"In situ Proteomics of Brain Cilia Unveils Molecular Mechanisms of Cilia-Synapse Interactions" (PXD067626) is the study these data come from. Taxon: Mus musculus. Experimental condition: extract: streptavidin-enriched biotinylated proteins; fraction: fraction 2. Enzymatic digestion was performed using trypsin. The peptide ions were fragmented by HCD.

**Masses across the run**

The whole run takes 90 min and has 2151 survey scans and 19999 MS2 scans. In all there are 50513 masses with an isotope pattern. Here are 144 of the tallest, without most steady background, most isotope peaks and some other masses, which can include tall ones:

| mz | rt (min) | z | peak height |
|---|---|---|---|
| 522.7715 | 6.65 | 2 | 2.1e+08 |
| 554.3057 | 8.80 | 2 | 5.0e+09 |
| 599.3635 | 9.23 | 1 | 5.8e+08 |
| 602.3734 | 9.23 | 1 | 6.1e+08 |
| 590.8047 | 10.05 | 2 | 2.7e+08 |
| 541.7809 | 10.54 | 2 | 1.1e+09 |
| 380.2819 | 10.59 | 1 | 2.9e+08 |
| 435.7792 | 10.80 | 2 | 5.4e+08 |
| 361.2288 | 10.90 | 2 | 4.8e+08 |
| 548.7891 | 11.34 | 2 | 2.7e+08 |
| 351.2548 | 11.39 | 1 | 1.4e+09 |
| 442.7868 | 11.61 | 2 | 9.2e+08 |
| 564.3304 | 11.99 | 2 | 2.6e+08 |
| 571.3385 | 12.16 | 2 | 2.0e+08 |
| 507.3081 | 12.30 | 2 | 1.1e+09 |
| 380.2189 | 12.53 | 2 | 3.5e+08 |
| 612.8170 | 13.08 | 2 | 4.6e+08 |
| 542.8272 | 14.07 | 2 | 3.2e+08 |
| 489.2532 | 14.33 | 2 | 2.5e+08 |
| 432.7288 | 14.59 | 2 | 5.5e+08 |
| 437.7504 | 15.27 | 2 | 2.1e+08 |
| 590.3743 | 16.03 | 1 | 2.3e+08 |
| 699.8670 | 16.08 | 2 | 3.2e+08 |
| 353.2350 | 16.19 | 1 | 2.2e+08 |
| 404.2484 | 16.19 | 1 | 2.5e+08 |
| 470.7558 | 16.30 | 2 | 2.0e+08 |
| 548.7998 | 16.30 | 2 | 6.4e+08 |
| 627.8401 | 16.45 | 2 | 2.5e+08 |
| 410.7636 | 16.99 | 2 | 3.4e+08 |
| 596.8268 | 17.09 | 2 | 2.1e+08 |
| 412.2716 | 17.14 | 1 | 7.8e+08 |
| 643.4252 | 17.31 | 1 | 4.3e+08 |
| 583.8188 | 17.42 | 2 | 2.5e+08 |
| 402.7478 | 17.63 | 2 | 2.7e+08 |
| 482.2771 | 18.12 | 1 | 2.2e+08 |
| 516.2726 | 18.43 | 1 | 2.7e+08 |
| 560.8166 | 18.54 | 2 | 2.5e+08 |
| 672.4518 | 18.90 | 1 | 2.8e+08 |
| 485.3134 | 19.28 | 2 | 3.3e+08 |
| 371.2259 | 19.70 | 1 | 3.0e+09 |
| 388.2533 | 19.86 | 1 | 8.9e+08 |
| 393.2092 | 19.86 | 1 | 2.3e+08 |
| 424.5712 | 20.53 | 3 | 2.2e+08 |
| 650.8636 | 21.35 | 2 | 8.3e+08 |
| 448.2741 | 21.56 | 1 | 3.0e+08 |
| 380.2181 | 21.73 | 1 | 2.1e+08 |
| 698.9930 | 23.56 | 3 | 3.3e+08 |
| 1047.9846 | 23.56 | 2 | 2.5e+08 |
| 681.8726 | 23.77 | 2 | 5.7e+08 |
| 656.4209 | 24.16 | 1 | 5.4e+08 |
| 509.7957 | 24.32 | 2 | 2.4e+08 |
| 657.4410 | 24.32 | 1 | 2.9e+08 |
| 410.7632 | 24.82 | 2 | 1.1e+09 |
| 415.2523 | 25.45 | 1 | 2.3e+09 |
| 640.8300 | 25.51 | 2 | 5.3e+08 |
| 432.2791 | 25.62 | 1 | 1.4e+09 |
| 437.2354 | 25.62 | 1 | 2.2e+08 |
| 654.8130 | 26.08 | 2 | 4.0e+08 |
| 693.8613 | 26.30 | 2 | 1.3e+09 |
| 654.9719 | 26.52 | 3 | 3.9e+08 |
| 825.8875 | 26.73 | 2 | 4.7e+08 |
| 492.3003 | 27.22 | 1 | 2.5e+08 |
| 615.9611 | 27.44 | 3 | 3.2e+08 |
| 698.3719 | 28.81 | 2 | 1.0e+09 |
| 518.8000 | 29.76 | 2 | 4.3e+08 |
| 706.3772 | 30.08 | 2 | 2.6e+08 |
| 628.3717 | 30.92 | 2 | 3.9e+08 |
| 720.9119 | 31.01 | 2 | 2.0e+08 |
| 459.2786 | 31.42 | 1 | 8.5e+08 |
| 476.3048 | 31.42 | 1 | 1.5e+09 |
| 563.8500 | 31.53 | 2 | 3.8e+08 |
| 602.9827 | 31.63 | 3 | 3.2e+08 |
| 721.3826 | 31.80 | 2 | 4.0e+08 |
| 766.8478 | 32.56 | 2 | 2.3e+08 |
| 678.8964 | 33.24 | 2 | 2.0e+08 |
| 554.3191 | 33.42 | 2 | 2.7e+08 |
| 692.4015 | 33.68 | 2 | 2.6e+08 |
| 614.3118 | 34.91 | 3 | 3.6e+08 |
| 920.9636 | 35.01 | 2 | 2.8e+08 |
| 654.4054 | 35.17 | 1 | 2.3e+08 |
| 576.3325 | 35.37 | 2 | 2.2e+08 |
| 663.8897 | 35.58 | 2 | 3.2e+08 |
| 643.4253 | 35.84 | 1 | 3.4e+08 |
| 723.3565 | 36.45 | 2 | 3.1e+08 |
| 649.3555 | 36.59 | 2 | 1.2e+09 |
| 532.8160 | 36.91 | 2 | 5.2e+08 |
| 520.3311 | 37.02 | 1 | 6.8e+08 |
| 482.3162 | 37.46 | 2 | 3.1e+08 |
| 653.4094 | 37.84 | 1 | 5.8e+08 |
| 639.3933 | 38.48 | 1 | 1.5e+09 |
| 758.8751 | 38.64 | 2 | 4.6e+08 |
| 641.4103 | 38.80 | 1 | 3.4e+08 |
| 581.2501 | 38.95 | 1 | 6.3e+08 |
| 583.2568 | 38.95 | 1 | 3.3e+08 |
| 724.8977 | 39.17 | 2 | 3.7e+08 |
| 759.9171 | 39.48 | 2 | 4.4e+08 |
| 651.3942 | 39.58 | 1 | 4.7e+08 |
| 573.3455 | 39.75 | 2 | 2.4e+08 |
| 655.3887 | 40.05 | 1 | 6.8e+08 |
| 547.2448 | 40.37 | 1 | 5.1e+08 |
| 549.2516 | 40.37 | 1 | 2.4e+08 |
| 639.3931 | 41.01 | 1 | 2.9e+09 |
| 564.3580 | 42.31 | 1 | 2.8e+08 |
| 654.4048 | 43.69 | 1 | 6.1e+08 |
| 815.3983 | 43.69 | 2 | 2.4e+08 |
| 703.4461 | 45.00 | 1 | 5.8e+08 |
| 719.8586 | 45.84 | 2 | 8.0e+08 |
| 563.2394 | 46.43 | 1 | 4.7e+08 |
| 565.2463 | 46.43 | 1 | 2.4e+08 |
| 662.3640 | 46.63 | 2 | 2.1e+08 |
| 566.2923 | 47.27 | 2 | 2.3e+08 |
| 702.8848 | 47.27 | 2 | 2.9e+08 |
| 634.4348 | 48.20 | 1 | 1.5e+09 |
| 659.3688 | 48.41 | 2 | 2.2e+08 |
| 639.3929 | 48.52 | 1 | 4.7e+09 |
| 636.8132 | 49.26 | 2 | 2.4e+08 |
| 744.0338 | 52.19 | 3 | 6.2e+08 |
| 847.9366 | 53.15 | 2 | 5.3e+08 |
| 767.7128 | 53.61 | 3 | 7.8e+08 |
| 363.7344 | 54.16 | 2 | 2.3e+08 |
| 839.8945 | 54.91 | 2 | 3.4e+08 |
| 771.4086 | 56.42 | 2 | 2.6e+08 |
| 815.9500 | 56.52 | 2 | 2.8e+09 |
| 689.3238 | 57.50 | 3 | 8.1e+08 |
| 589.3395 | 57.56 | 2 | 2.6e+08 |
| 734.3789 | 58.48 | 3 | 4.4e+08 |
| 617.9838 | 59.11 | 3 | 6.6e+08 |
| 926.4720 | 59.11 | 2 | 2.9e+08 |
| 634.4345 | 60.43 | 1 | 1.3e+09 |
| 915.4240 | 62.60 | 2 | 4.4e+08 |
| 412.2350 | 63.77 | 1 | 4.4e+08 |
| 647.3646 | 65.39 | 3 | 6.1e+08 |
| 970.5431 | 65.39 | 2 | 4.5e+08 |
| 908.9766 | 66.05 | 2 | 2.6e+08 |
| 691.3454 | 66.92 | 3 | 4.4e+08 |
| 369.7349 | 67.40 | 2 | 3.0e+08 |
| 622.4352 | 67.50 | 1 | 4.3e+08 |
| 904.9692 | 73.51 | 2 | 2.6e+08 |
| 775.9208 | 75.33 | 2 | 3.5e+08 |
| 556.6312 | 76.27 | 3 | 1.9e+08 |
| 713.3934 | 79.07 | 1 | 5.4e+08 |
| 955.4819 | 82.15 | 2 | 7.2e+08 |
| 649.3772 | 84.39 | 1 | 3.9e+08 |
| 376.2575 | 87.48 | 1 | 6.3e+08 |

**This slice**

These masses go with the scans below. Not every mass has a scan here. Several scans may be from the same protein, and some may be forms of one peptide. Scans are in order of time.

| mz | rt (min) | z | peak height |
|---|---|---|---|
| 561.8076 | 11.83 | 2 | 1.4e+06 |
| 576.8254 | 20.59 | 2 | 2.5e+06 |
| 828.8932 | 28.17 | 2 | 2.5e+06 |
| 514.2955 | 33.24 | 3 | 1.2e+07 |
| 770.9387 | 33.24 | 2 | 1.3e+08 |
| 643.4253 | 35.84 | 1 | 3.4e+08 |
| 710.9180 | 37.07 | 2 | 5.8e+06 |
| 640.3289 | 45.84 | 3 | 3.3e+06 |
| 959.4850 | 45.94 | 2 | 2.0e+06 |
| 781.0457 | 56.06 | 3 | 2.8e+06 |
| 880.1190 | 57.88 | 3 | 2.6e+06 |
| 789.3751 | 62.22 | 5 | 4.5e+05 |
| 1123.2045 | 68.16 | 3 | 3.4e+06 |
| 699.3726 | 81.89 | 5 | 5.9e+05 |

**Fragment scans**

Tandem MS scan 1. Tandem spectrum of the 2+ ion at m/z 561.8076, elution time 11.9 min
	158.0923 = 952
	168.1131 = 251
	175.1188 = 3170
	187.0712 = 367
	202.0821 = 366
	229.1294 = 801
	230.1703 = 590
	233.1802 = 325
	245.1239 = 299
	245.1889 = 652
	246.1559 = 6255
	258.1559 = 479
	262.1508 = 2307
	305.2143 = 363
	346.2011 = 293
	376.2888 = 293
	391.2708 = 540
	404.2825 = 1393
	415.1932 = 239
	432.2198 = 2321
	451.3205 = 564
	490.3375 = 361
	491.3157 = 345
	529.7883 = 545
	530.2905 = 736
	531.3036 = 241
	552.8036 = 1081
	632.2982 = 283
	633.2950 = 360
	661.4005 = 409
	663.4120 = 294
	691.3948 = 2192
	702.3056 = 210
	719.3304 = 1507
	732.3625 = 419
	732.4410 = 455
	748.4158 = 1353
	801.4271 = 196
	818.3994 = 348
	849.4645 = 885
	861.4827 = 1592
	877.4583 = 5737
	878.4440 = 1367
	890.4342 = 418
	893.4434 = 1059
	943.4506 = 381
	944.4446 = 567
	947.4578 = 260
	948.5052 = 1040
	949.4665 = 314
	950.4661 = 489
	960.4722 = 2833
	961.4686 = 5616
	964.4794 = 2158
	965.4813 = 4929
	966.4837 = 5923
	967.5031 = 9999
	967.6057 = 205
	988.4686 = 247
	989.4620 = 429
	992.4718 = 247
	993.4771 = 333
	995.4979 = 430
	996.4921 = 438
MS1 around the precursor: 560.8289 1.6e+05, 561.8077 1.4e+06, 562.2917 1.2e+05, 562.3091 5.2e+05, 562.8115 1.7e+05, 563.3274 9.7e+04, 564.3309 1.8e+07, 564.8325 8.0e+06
Peak identities:
175.1188 y1 +R
246.1559 y2 +A
432.2198 y4 +GE
632.2982 y6 +AE
719.3304 y7 +S
404.2825 b1 +[TMTpro]-V
491.3157 b2 +S
691.3948 b4 +AE
748.4158 b5 +G
877.4583 b6 +E
158.0923 y1-NH3
229.1294 y2-NH3
415.1932 y4-NH3
702.3056 y7-NH3
376.2888 a1
849.4645 a6
552.8036 parent-H2O++
305.2143 whole tag
ID: [TMTpro]-VSAEGEAR
How sure: 0.99
Also possible: none

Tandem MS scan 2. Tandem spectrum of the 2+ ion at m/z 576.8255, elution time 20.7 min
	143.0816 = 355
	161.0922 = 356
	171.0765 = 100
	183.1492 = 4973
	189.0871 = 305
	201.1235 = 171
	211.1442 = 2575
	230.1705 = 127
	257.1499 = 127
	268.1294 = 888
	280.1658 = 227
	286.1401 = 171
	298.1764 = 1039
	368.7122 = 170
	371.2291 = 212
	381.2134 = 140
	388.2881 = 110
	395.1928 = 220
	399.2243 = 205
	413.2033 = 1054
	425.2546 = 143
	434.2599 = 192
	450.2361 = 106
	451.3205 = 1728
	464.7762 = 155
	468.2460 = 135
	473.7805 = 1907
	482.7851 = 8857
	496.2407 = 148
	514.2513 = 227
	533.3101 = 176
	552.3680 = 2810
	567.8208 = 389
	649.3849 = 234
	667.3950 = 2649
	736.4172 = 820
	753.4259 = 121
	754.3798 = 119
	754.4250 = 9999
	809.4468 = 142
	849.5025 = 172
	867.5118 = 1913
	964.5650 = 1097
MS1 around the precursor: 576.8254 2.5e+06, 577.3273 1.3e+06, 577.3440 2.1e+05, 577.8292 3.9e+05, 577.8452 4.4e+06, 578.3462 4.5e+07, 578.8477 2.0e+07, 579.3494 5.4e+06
Peak identities:
451.3205 y1 +K[TMTpro]
552.3680 y2 +T
667.3950 y3 +D
754.4250 y4 +S
867.5118 y5 +L
434.2599 y5++
964.5650 y6 +P
482.7851 y6++
533.3101 y7++ +T
189.0871 b2 +ST
286.1401 b3 +P
399.2243 b4 +L
649.3849 y3-H2O
736.4172 y4-H2O
368.7122 y4-H2O++
849.5025 y5-H2O
425.2546 y5-H2O++
473.7805 y6-H2O++
171.0765 b2-H2O
268.1294 b3-H2O
381.2134 b4-H2O
468.2460 b5-H2O
161.0922 a2
371.2291 a4
567.8208 parent-H2O++
183.1492 internal PL-CO
201.1235 internal LS
211.1442 internal PL
280.1658 internal PLS-H2O
298.1764 internal PLS
413.2033 internal PLSD
514.2513 internal PLSDT
ID: STPLSDTK[TMTpro]
How sure: 0.99
Also possible: none

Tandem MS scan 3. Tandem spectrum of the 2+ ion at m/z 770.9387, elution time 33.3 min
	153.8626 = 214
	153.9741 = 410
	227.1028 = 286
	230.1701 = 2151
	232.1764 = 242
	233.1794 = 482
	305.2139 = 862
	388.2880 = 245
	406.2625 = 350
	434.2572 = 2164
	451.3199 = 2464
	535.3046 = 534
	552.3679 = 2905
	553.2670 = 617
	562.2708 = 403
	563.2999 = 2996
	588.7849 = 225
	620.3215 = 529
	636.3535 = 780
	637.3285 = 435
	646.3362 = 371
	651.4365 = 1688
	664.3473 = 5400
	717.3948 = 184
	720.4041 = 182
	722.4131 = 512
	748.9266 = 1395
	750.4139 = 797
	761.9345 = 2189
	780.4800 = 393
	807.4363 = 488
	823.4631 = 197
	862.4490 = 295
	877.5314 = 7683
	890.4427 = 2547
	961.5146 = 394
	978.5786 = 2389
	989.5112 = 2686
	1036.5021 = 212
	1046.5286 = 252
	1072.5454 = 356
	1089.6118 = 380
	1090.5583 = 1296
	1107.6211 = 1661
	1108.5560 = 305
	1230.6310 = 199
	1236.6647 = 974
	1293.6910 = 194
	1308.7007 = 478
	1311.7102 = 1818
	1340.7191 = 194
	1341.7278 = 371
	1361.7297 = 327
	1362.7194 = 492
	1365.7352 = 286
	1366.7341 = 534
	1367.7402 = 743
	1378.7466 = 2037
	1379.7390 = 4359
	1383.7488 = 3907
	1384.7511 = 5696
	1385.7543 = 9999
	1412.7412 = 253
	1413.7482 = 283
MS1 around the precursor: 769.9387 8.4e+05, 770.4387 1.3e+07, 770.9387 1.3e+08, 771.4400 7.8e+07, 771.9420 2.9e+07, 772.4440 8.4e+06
Peak identities:
451.3199 y1 +K[TMTpro]
552.3679 y2 +T
651.4365 y3 +V
780.4800 y4 +E
877.5314 y5 +P
978.5786 y6 +T
1107.6211 y7 +E
434.2572 b1 +[TMTpro]-E
563.2999 b2 +E
664.3473 b3 +T
890.4427 b5 +PE
989.5112 b6 +V
1090.5583 b7 +T
1089.6118 y7-H2O
646.3362 b3-H2O
1072.5454 b7-H2O
406.2625 a1
535.3046 a2
636.3535 a3
862.4490 a5
961.5146 a6
761.9345 parent-H2O++
227.1028 internal PE
305.2139 whole tag
ID: [TMTpro]-EETPEVTK[TMTpro]
How sure: 0.99
Also possible: none

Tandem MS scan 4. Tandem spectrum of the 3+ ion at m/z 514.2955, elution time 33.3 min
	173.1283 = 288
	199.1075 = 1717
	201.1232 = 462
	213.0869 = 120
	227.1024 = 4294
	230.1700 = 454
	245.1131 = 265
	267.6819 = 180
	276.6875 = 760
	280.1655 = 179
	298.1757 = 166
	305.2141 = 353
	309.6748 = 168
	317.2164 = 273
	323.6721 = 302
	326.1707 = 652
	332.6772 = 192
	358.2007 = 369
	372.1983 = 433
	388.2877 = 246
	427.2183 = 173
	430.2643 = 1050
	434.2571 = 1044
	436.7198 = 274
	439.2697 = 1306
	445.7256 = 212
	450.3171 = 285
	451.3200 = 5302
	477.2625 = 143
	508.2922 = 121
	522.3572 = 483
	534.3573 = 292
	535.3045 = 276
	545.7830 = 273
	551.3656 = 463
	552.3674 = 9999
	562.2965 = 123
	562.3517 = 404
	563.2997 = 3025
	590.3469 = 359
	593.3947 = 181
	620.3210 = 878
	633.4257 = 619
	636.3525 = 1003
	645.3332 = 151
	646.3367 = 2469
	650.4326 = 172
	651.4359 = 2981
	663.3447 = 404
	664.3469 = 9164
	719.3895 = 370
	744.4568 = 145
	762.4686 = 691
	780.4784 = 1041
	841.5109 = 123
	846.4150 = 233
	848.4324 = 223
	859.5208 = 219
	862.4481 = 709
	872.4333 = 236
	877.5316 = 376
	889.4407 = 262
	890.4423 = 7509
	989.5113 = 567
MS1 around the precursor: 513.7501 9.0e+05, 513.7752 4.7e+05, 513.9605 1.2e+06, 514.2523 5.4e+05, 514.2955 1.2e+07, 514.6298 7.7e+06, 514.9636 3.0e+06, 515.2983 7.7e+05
Same neutral mass as scan 3, at another charge and at about the same time. The peaks in common include that scan's b3, b5, b6, y1, y2, y3, y4 and y5.
Peak identities:
451.3200 y1 +K[TMTpro]
552.3674 y2 +T
276.6875 y2++
651.4359 y3 +V
780.4784 y4 +E
877.5316 y5 +P
439.2697 y5++
434.2571 b1 +[TMTpro]-E
563.2997 b2 +E
664.3469 b3 +T
890.4423 b5 +PE
989.5113 b6 +V
534.3573 y2-H2O
267.6819 y2-H2O++
633.4257 y3-H2O
317.2164 y3-H2O++
762.4686 y4-H2O
859.5208 y5-H2O
430.2643 y5-H2O++
646.3367 b3-H2O
872.4333 b5-H2O
535.3045 a2
636.3525 a3
862.4481 a5
508.2922 parent-H2O+++
173.1283 internal VT-CO
199.1075 internal TP
201.1232 internal VT
227.1024 internal PE
326.1707 internal PEV
427.2183 internal TPEV
305.2141 whole tag
ID: [TMTpro]-EETPEVTK[TMTpro]
How sure: 0.99
Also possible: none

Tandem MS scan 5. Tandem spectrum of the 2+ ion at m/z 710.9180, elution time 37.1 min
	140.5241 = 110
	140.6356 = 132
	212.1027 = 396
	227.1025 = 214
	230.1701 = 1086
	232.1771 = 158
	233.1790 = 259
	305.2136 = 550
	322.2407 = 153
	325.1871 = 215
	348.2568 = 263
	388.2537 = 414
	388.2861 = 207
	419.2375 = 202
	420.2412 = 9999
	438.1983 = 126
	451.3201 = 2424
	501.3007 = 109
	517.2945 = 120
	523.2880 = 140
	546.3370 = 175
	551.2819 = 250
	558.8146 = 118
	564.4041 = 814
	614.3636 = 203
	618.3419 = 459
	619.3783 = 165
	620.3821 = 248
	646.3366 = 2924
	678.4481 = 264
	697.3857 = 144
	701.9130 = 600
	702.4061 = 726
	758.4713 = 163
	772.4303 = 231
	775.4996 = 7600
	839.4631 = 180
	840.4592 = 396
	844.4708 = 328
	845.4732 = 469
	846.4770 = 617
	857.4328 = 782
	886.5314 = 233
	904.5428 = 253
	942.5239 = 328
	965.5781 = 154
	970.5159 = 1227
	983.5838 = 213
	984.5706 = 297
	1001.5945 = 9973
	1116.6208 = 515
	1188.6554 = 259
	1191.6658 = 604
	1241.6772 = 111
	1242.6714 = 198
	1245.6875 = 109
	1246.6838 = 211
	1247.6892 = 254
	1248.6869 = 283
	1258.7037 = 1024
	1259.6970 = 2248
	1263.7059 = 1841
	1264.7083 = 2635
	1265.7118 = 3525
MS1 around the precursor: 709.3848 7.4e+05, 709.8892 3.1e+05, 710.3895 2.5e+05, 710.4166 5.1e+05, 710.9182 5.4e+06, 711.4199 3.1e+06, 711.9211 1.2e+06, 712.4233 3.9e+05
Peak identities:
451.3201 y1 +K[TMTpro]
564.4041 y2 +I
678.4481 y3 +N
775.4996 y4 +P
388.2537 y4++
904.5428 y5 +E
1001.5945 y6 +P
501.3007 y6++
420.2412 b1 +[TMTpro]-D
517.2945 b2 +P
646.3366 b3 +E
857.4328 b5 +PN
970.5159 b6 +I
758.4713 y4-NH3
886.5314 y5-H2O
983.5838 y6-H2O
984.5706 y6-NH3
618.3419 a3
942.5239 a6
701.9130 parent-H2O++
702.4061 parent-NH3++
212.1027 internal PN
227.1025 internal PE
325.1871 internal PNI
438.1983 internal PEPN
551.2819 internal PEPNI
305.2136 whole tag
ID: [TMTpro]-DPEPNIK[TMTpro]
How sure: 0.99
Also possible: none

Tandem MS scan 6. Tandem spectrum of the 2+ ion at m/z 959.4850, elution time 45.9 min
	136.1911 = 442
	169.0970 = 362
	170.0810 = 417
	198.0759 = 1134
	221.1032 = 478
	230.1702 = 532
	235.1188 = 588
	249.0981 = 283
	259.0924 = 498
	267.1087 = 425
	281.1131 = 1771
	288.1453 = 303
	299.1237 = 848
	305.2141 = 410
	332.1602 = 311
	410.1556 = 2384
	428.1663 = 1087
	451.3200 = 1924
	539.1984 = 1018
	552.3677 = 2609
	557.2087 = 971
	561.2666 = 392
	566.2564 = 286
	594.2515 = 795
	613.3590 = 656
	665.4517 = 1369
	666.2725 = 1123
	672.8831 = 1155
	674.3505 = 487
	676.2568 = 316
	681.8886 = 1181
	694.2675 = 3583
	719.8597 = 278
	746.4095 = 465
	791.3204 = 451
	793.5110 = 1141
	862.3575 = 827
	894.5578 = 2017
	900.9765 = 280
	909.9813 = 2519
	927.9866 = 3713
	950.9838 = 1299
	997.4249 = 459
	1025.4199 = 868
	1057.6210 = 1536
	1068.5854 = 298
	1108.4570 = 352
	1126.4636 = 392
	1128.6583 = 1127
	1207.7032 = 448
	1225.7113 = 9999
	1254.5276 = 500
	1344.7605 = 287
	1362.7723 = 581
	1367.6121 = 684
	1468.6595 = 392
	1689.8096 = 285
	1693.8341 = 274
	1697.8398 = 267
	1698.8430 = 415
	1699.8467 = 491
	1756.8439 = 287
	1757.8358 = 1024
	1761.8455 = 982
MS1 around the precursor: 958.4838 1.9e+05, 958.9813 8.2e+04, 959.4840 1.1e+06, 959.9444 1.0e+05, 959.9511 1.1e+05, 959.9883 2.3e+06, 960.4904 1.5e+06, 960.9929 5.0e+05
Peak identities:
451.3200 y1 +K[TMTpro]
1126.4636 b7
1108.4570 b7-H2O
950.9838 parent-NH3++
305.2141 whole tag
ID: [TMTpro]-AEEDM[Oxidation]DDVLEK[TMTpro]
How sure: 0.60
Also possible: none of these (0.40)

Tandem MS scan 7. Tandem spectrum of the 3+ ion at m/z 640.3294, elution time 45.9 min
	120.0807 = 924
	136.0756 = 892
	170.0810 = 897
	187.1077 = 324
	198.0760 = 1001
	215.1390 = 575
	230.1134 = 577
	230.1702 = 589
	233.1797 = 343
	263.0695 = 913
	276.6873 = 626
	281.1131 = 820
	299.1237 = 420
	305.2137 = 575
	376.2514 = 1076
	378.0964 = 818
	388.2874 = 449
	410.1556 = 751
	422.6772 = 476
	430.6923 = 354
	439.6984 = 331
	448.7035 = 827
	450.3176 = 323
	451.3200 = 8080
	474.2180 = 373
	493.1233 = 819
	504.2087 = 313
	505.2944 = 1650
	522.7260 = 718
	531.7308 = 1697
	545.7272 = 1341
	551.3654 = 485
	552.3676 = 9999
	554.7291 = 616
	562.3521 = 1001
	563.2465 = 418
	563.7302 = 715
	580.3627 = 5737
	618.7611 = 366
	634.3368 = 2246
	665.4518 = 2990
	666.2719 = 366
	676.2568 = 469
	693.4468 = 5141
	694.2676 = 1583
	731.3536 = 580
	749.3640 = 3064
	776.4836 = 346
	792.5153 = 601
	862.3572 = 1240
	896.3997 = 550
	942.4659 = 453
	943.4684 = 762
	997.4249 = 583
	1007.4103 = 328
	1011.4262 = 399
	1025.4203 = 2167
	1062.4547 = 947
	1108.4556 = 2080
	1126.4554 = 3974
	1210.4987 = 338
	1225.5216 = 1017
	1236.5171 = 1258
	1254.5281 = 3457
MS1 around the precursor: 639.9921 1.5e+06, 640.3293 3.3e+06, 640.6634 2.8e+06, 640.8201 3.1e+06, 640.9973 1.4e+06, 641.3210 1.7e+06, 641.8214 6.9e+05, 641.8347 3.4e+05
Peak identities:
451.3200 y1 +K[TMTpro]
580.3627 y2 +E
693.4468 y3 +L
792.5153 y4 +V
376.2514 b1 +[TMTpro]-A
505.2944 b2 +E
634.3368 b3 +E
749.3640 b4 +D
896.3997 b5 +M[Oxidation]
1011.4262 b6 +D
1126.4554 b7 +D
1225.5216 b8 +V
562.3521 y2-H2O
731.3536 b4-H2O
1062.4547 b7-CH4SO
263.0695 internal DM[Oxidation]
378.0964 internal DM[Oxidation]D
493.1233 internal DM[Oxidation]DD
305.2137 whole tag
ID: [TMTpro]-AEEDM[Oxidation]DDVLEK[TMTpro] picked at isotope +1
How sure: 0.99
Also possible: none

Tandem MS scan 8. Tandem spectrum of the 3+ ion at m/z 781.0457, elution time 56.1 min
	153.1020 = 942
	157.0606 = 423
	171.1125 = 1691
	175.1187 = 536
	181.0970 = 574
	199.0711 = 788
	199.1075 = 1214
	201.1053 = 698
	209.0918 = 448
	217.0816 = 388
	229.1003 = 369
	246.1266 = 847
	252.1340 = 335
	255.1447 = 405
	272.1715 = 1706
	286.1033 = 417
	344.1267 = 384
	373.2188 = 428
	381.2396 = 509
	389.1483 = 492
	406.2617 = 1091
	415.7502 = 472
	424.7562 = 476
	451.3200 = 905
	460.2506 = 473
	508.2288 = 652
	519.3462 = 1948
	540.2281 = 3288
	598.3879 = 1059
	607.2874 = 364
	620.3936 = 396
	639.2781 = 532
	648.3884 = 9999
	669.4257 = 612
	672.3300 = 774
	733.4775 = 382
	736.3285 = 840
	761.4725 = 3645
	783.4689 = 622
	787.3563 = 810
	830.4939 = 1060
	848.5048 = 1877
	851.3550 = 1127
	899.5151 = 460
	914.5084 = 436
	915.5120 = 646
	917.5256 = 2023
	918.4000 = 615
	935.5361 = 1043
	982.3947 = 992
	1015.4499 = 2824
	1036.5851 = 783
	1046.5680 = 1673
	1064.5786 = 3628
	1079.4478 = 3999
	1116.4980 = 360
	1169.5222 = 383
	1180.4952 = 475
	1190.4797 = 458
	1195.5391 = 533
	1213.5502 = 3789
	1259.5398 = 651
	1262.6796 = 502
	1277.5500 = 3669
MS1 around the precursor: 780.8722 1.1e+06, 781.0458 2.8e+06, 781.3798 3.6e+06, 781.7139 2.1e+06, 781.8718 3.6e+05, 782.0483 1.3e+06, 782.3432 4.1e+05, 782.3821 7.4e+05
Peak identities:
175.1187 y1 +R
272.1715 y2 +P
373.2188 y3 +T
460.2506 y4 +S
607.2874 y5 +M[Oxidation]
736.3285 y6 +E
851.3550 y7 +D
982.3947 y8 +M
1079.4478 y9 +P
540.2281 y9++
1180.4952 y10 +T
1277.5500 y11 +P
639.2781 y11++
406.2617 b1 +[TMTpro]-T
519.3462 b2 +I
648.3884 b3 +E
761.4725 b4 +I
848.5048 b5 +S
935.5361 b6 +S
1064.5786 b7 +E
1262.6796 b9 +PT
255.1447 y2-NH3
672.3300 y6-CH4SO
787.3563 y7-CH4SO
918.4000 y8-CH4SO
1015.4499 y9-CH4SO
508.2288 y9-CH4SO++
1116.4980 y10-CH4SO
1213.5502 y11-CH4SO
1259.5398 y11-H2O
830.4939 b5-H2O
917.5256 b6-H2O
1046.5680 b7-H2O
620.3936 a3
733.4775 a4
1036.5851 a7
171.1125 internal PT-CO
181.0970 internal PT-H2O
199.0711 internal SE-H2O
199.1075 internal PT
201.1053 internal PM-CO
217.0816 internal SE
229.1003 internal PM
344.1267 internal PMD
ID: [TMTpro]-TIEISSEPTPMDEM[Oxidation]STPR
How sure: 0.99
Also possible: none

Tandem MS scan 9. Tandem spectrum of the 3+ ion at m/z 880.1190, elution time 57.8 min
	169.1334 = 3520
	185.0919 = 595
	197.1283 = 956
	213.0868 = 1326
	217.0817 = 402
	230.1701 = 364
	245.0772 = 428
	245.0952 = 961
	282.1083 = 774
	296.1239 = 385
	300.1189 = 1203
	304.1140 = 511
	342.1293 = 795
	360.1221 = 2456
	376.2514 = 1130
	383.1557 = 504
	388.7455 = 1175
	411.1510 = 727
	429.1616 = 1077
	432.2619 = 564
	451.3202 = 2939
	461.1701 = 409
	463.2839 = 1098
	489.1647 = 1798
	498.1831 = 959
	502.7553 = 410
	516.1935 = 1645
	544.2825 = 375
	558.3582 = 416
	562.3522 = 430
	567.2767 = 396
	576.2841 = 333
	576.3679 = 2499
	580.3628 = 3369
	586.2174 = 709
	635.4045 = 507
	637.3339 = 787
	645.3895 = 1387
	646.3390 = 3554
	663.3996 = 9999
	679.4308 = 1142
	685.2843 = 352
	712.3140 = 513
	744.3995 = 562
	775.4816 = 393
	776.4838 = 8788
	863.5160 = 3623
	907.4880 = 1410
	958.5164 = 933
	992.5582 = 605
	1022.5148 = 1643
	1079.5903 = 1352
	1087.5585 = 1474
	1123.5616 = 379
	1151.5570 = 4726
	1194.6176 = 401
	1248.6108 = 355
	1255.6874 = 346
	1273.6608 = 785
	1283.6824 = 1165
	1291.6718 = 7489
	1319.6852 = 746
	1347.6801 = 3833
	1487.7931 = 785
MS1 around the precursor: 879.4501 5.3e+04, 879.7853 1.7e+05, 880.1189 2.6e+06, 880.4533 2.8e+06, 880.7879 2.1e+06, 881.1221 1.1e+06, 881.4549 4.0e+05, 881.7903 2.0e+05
Peak identities:
451.3202 y1 +K[TMTpro]
580.3628 y2 +E
679.4308 y3 +V
776.4838 y4 +P
388.7455 y4++
863.5160 y5 +S
432.2619 y5++
992.5582 y6 +E
1079.5903 y7 +S
1194.6176 y8 +D
1291.6718 y9 +P
646.3390 y9++
1487.7931 y11 +PV
744.3995 y11++
376.2514 b1 +[TMTpro]-A
463.2839 b2 +S
576.3679 b3 +L
663.3996 b4 +S
907.4880 b6 +PM[Oxidation]
1022.5148 b7 +D
1151.5570 b8 +E
1248.6108 b9 +P
1347.6801 b10 +V
562.3522 y2-H2O
1273.6608 y9-H2O
637.3339 y9-H2O++
558.3582 b3-H2O
645.3895 b4-H2O
958.5164 b7-CH4SO
1087.5585 b8-CH4SO
1283.6824 b10-CH4SO
635.4045 a4
1123.5616 a8
1319.6852 a10
169.1334 internal PV-CO
185.0919 internal SP
197.1283 internal PV
213.0868 internal PD
217.0817 internal SE
245.0772 internal DE
245.0952 internal PM[Oxidation]
282.1083 internal PDS-H2O
300.1189 internal PDS
304.1140 internal SES
342.1293 internal DEP
360.1221 internal PM[Oxidation]D
429.1616 internal PDSE
489.1647 internal PM[Oxidation]DE
516.1935 internal PDSES
586.2174 internal PM[Oxidation]DEP
685.2843 internal PM[Oxidation]DEPV
ID: [TMTpro]-ASLSPM[Oxidation]DEPVPDSESPVEK[TMTpro]
How sure: 0.99
Also possible: none

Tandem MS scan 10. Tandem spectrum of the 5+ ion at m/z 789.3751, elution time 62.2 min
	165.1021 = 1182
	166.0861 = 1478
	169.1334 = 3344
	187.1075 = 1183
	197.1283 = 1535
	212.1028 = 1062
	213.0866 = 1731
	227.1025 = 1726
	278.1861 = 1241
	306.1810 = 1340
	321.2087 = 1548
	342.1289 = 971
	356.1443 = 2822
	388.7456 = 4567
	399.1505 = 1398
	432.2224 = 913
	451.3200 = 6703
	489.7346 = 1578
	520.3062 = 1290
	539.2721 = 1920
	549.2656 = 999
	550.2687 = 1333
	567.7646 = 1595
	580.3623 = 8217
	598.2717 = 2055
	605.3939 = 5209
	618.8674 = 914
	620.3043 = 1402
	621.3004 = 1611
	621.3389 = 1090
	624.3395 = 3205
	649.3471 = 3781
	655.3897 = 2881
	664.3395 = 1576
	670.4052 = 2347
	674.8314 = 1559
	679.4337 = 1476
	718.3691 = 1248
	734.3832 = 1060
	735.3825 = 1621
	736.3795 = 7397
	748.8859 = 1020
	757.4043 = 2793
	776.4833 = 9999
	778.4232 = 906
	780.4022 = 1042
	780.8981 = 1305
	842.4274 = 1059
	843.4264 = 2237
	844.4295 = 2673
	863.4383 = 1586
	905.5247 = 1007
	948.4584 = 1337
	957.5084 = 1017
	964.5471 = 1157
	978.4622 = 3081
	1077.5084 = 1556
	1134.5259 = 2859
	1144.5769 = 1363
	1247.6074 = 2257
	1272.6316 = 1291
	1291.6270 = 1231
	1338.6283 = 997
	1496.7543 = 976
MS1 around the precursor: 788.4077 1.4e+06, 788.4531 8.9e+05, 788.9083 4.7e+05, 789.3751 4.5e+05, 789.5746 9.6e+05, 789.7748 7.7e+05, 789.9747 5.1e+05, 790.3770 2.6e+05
Peak identities:
451.3200 y1 +K[TMTpro]
580.3623 y2 +E
679.4337 y3 +V
776.4833 y4 +P
388.7456 y4++
905.5247 y5 +E
520.3062 b3 +[TMTpro]-GSA
649.3471 b4 +E
736.3795 b5 +S
948.4584 b7 +PD
1077.5084 b8 +E
1134.5259 b9 +G
1247.6074 b10 +I
718.3691 b5-H2O
342.1289 internal PDE
356.1443 internal PEE
399.1505 internal PDEG
598.2717 internal PEELE
ID: [TMTpro]-GSAESPDEGITTTEGEGEC[Carbamidomethyl]EQTPEELEPVEK[TMTpro]
How sure: 0.90
Also possible: none

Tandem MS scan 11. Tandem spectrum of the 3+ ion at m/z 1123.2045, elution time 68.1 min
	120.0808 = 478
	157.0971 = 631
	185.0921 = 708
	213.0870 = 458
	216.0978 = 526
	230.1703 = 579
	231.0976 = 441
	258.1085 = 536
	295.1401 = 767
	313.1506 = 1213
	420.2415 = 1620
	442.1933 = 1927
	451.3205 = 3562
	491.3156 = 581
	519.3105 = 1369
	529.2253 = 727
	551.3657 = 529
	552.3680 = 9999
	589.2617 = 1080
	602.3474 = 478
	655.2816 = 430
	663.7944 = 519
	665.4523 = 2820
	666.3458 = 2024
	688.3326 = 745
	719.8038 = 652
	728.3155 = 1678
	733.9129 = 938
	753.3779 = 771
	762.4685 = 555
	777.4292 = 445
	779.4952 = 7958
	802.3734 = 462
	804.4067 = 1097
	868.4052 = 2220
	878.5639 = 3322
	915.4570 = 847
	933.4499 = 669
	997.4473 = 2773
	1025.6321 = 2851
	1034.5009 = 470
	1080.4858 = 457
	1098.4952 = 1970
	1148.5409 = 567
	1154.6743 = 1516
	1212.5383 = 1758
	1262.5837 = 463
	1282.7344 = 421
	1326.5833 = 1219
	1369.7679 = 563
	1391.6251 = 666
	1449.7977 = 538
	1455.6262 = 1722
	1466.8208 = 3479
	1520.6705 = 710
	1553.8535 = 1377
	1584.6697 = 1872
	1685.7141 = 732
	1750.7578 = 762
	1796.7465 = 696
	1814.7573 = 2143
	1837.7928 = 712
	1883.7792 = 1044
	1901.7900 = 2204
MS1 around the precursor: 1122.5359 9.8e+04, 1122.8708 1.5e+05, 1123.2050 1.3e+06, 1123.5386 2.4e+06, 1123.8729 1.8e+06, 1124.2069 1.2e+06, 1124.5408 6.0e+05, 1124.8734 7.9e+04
Peak identities:
451.3205 y1 +K[TMTpro]
552.3680 y2 +T
665.4523 y3 +I
779.4952 y4 +N
878.5639 y5 +V
1025.6321 y6 +F
1154.6743 y7 +E
1282.7344 y8 +Q
1369.7679 y9 +S
1466.8208 y10 +P
733.9129 y10++
1553.8535 y11 +S
777.4292 y11++
420.2415 b1 +[TMTpro]-D
519.3105 b2 +V
666.3458 b3 +M[Oxidation]
753.3779 b4 +S
868.4052 b5 +D
997.4473 b6 +E
1098.4952 b7 +T
1212.5383 b8 +N
1326.5833 b9 +N
1455.6262 b10 +E
1584.6697 b11 +E
1685.7141 b12 +T
1814.7573 b13 +E
1901.7900 b14 +S
762.4685 y4-NH3
1449.7977 y10-NH3
602.3474 b3-CH4SO
804.4067 b5-CH4SO
933.4499 b6-CH4SO
1034.5009 b7-CH4SO
1080.4858 b7-H2O
1148.5409 b8-CH4SO
1262.5837 b9-CH4SO
1391.6251 b10-CH4SO
1520.6705 b11-CH4SO
1750.7578 b13-CH4SO
1796.7465 b13-H2O
1837.7928 b14-CH4SO
1883.7792 b14-H2O
491.3156 a2
157.0971 internal SP-CO
185.0921 internal SP
213.0870 internal ET-H2O
216.0978 internal TN
231.0976 internal ET
258.1085 internal QE
295.1401 internal PSQ-H2O
313.1506 internal PSQ
442.1933 internal PSQE
589.2617 internal PSQEF
688.3326 internal PSQEFV
120.0808 Imm-F
ID: [TMTpro]-DVM[Oxidation]SDETNNEETESPSQEFVNITK[TMTpro]
How sure: 0.99
Also possible: none

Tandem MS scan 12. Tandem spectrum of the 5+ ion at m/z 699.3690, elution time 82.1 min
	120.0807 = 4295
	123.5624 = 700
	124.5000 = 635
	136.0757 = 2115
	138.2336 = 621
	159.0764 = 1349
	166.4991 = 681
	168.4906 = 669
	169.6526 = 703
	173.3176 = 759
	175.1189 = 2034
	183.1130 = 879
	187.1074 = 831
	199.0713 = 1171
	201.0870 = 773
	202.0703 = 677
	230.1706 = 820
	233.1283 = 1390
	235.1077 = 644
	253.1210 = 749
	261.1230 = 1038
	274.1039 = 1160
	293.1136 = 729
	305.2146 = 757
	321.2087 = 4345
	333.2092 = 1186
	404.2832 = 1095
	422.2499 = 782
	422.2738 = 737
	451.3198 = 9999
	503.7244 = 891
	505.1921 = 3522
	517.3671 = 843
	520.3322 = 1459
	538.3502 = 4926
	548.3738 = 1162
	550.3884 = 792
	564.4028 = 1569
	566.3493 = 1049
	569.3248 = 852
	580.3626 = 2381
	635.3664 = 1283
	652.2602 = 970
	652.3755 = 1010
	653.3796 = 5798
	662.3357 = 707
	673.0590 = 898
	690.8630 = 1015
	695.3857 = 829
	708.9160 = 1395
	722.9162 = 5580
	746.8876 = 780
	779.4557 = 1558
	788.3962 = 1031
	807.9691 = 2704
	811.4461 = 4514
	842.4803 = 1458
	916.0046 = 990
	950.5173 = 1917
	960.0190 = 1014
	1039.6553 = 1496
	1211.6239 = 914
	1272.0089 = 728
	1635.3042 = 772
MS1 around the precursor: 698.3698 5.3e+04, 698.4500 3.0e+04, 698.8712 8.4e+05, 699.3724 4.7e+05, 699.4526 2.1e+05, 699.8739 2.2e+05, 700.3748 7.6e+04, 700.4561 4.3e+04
Peak identities:
451.3198 y1 +K[TMTpro]
538.3502 y2 +S
653.3796 y3 +D
811.4461 y5 +SA
788.3962 y11++
404.2832 b1 +[TMTpro]-V
517.3671 b2 +L
569.3248 b7++
722.9162 b10++ +PPL
779.4557 b11++ +L
807.9691 b12++ +G
916.0046 b14++ +SE
1211.6239 b19++
635.3664 y3-H2O
1039.6553 b7-H3PO4
842.4803 b13-H2O++
950.5173 b15-H2O++
159.0764 internal SA
233.1283 internal PY-CO
261.1230 internal PY
274.1039 internal GSE
293.1136 internal YE
505.1921 internal PYED
652.2602 internal PYEDF
120.0807 Imm-F
136.0757 Imm-Y
305.2146 whole tag
ID: [TMTpro]-VLS[Phospho]PLRSPPLLGSESPYEDFLSADSK[TMTpro]
How sure: 0.80
Also possible: [TMTpro]-VLSPLRS[Phospho]PPLLGSESPYEDFLSADSK[TMTpro] (0.15)

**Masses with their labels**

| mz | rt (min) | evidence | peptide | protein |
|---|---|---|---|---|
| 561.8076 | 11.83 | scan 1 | [TMTpro]-VSAEGEAR | Map1b |
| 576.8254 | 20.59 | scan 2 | STPLSDTK[TMTpro] | Map1b |
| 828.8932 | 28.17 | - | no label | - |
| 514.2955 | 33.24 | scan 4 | [TMTpro]-EETPEVTK[TMTpro] | Map1b |
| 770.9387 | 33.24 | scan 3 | [TMTpro]-EETPEVTK[TMTpro] | Map1b |
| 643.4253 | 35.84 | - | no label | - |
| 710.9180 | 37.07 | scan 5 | [TMTpro]-DPEPNIK[TMTpro] | Map1b |
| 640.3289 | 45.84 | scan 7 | [TMTpro]-AEEDM[Oxidation]DDVLEK[TMTpro] picked at isotope +1 | Map1b |
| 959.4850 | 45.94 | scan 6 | [TMTpro]-AEEDM[Oxidation]DDVLEK[TMTpro] (uncertain) | Map1b, if the peptide is right |
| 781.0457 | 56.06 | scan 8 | [TMTpro]-TIEISSEPTPMDEM[Oxidation]STPR | Map1b |
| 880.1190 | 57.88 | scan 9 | [TMTpro]-ASLSPM[Oxidation]DEPVPDSESPVEK[TMTpro] | Map1b |
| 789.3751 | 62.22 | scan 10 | [TMTpro]-GSAESPDEGITTTEGEGEC[Carbamidomethyl]EQTPEELEPVEK[TMTpro] | Map1b |
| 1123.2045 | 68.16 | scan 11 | [TMTpro]-DVM[Oxidation]SDETNNEETESPSQEFVNITK[TMTpro] | Map1b |
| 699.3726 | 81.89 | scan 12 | [TMTpro]-VLS[Phospho]PLRSPPLLGSESPYEDFLSADSK[TMTpro] (site uncertain) | Map1b |

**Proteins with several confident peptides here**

- Scans 1, 2, 3, 4, 5, 7, 8, 9, 10, 11 and 12: 10 peptides of Microtubule-associated protein 1B (Map1b, P14873). These scans cover residues 367-373, 563-570, 740-747, 884-914, 997-1007, 1120-1161, 1283-1290 and 1370-1414 of its 2464 residues. Scan 6 may belong here too.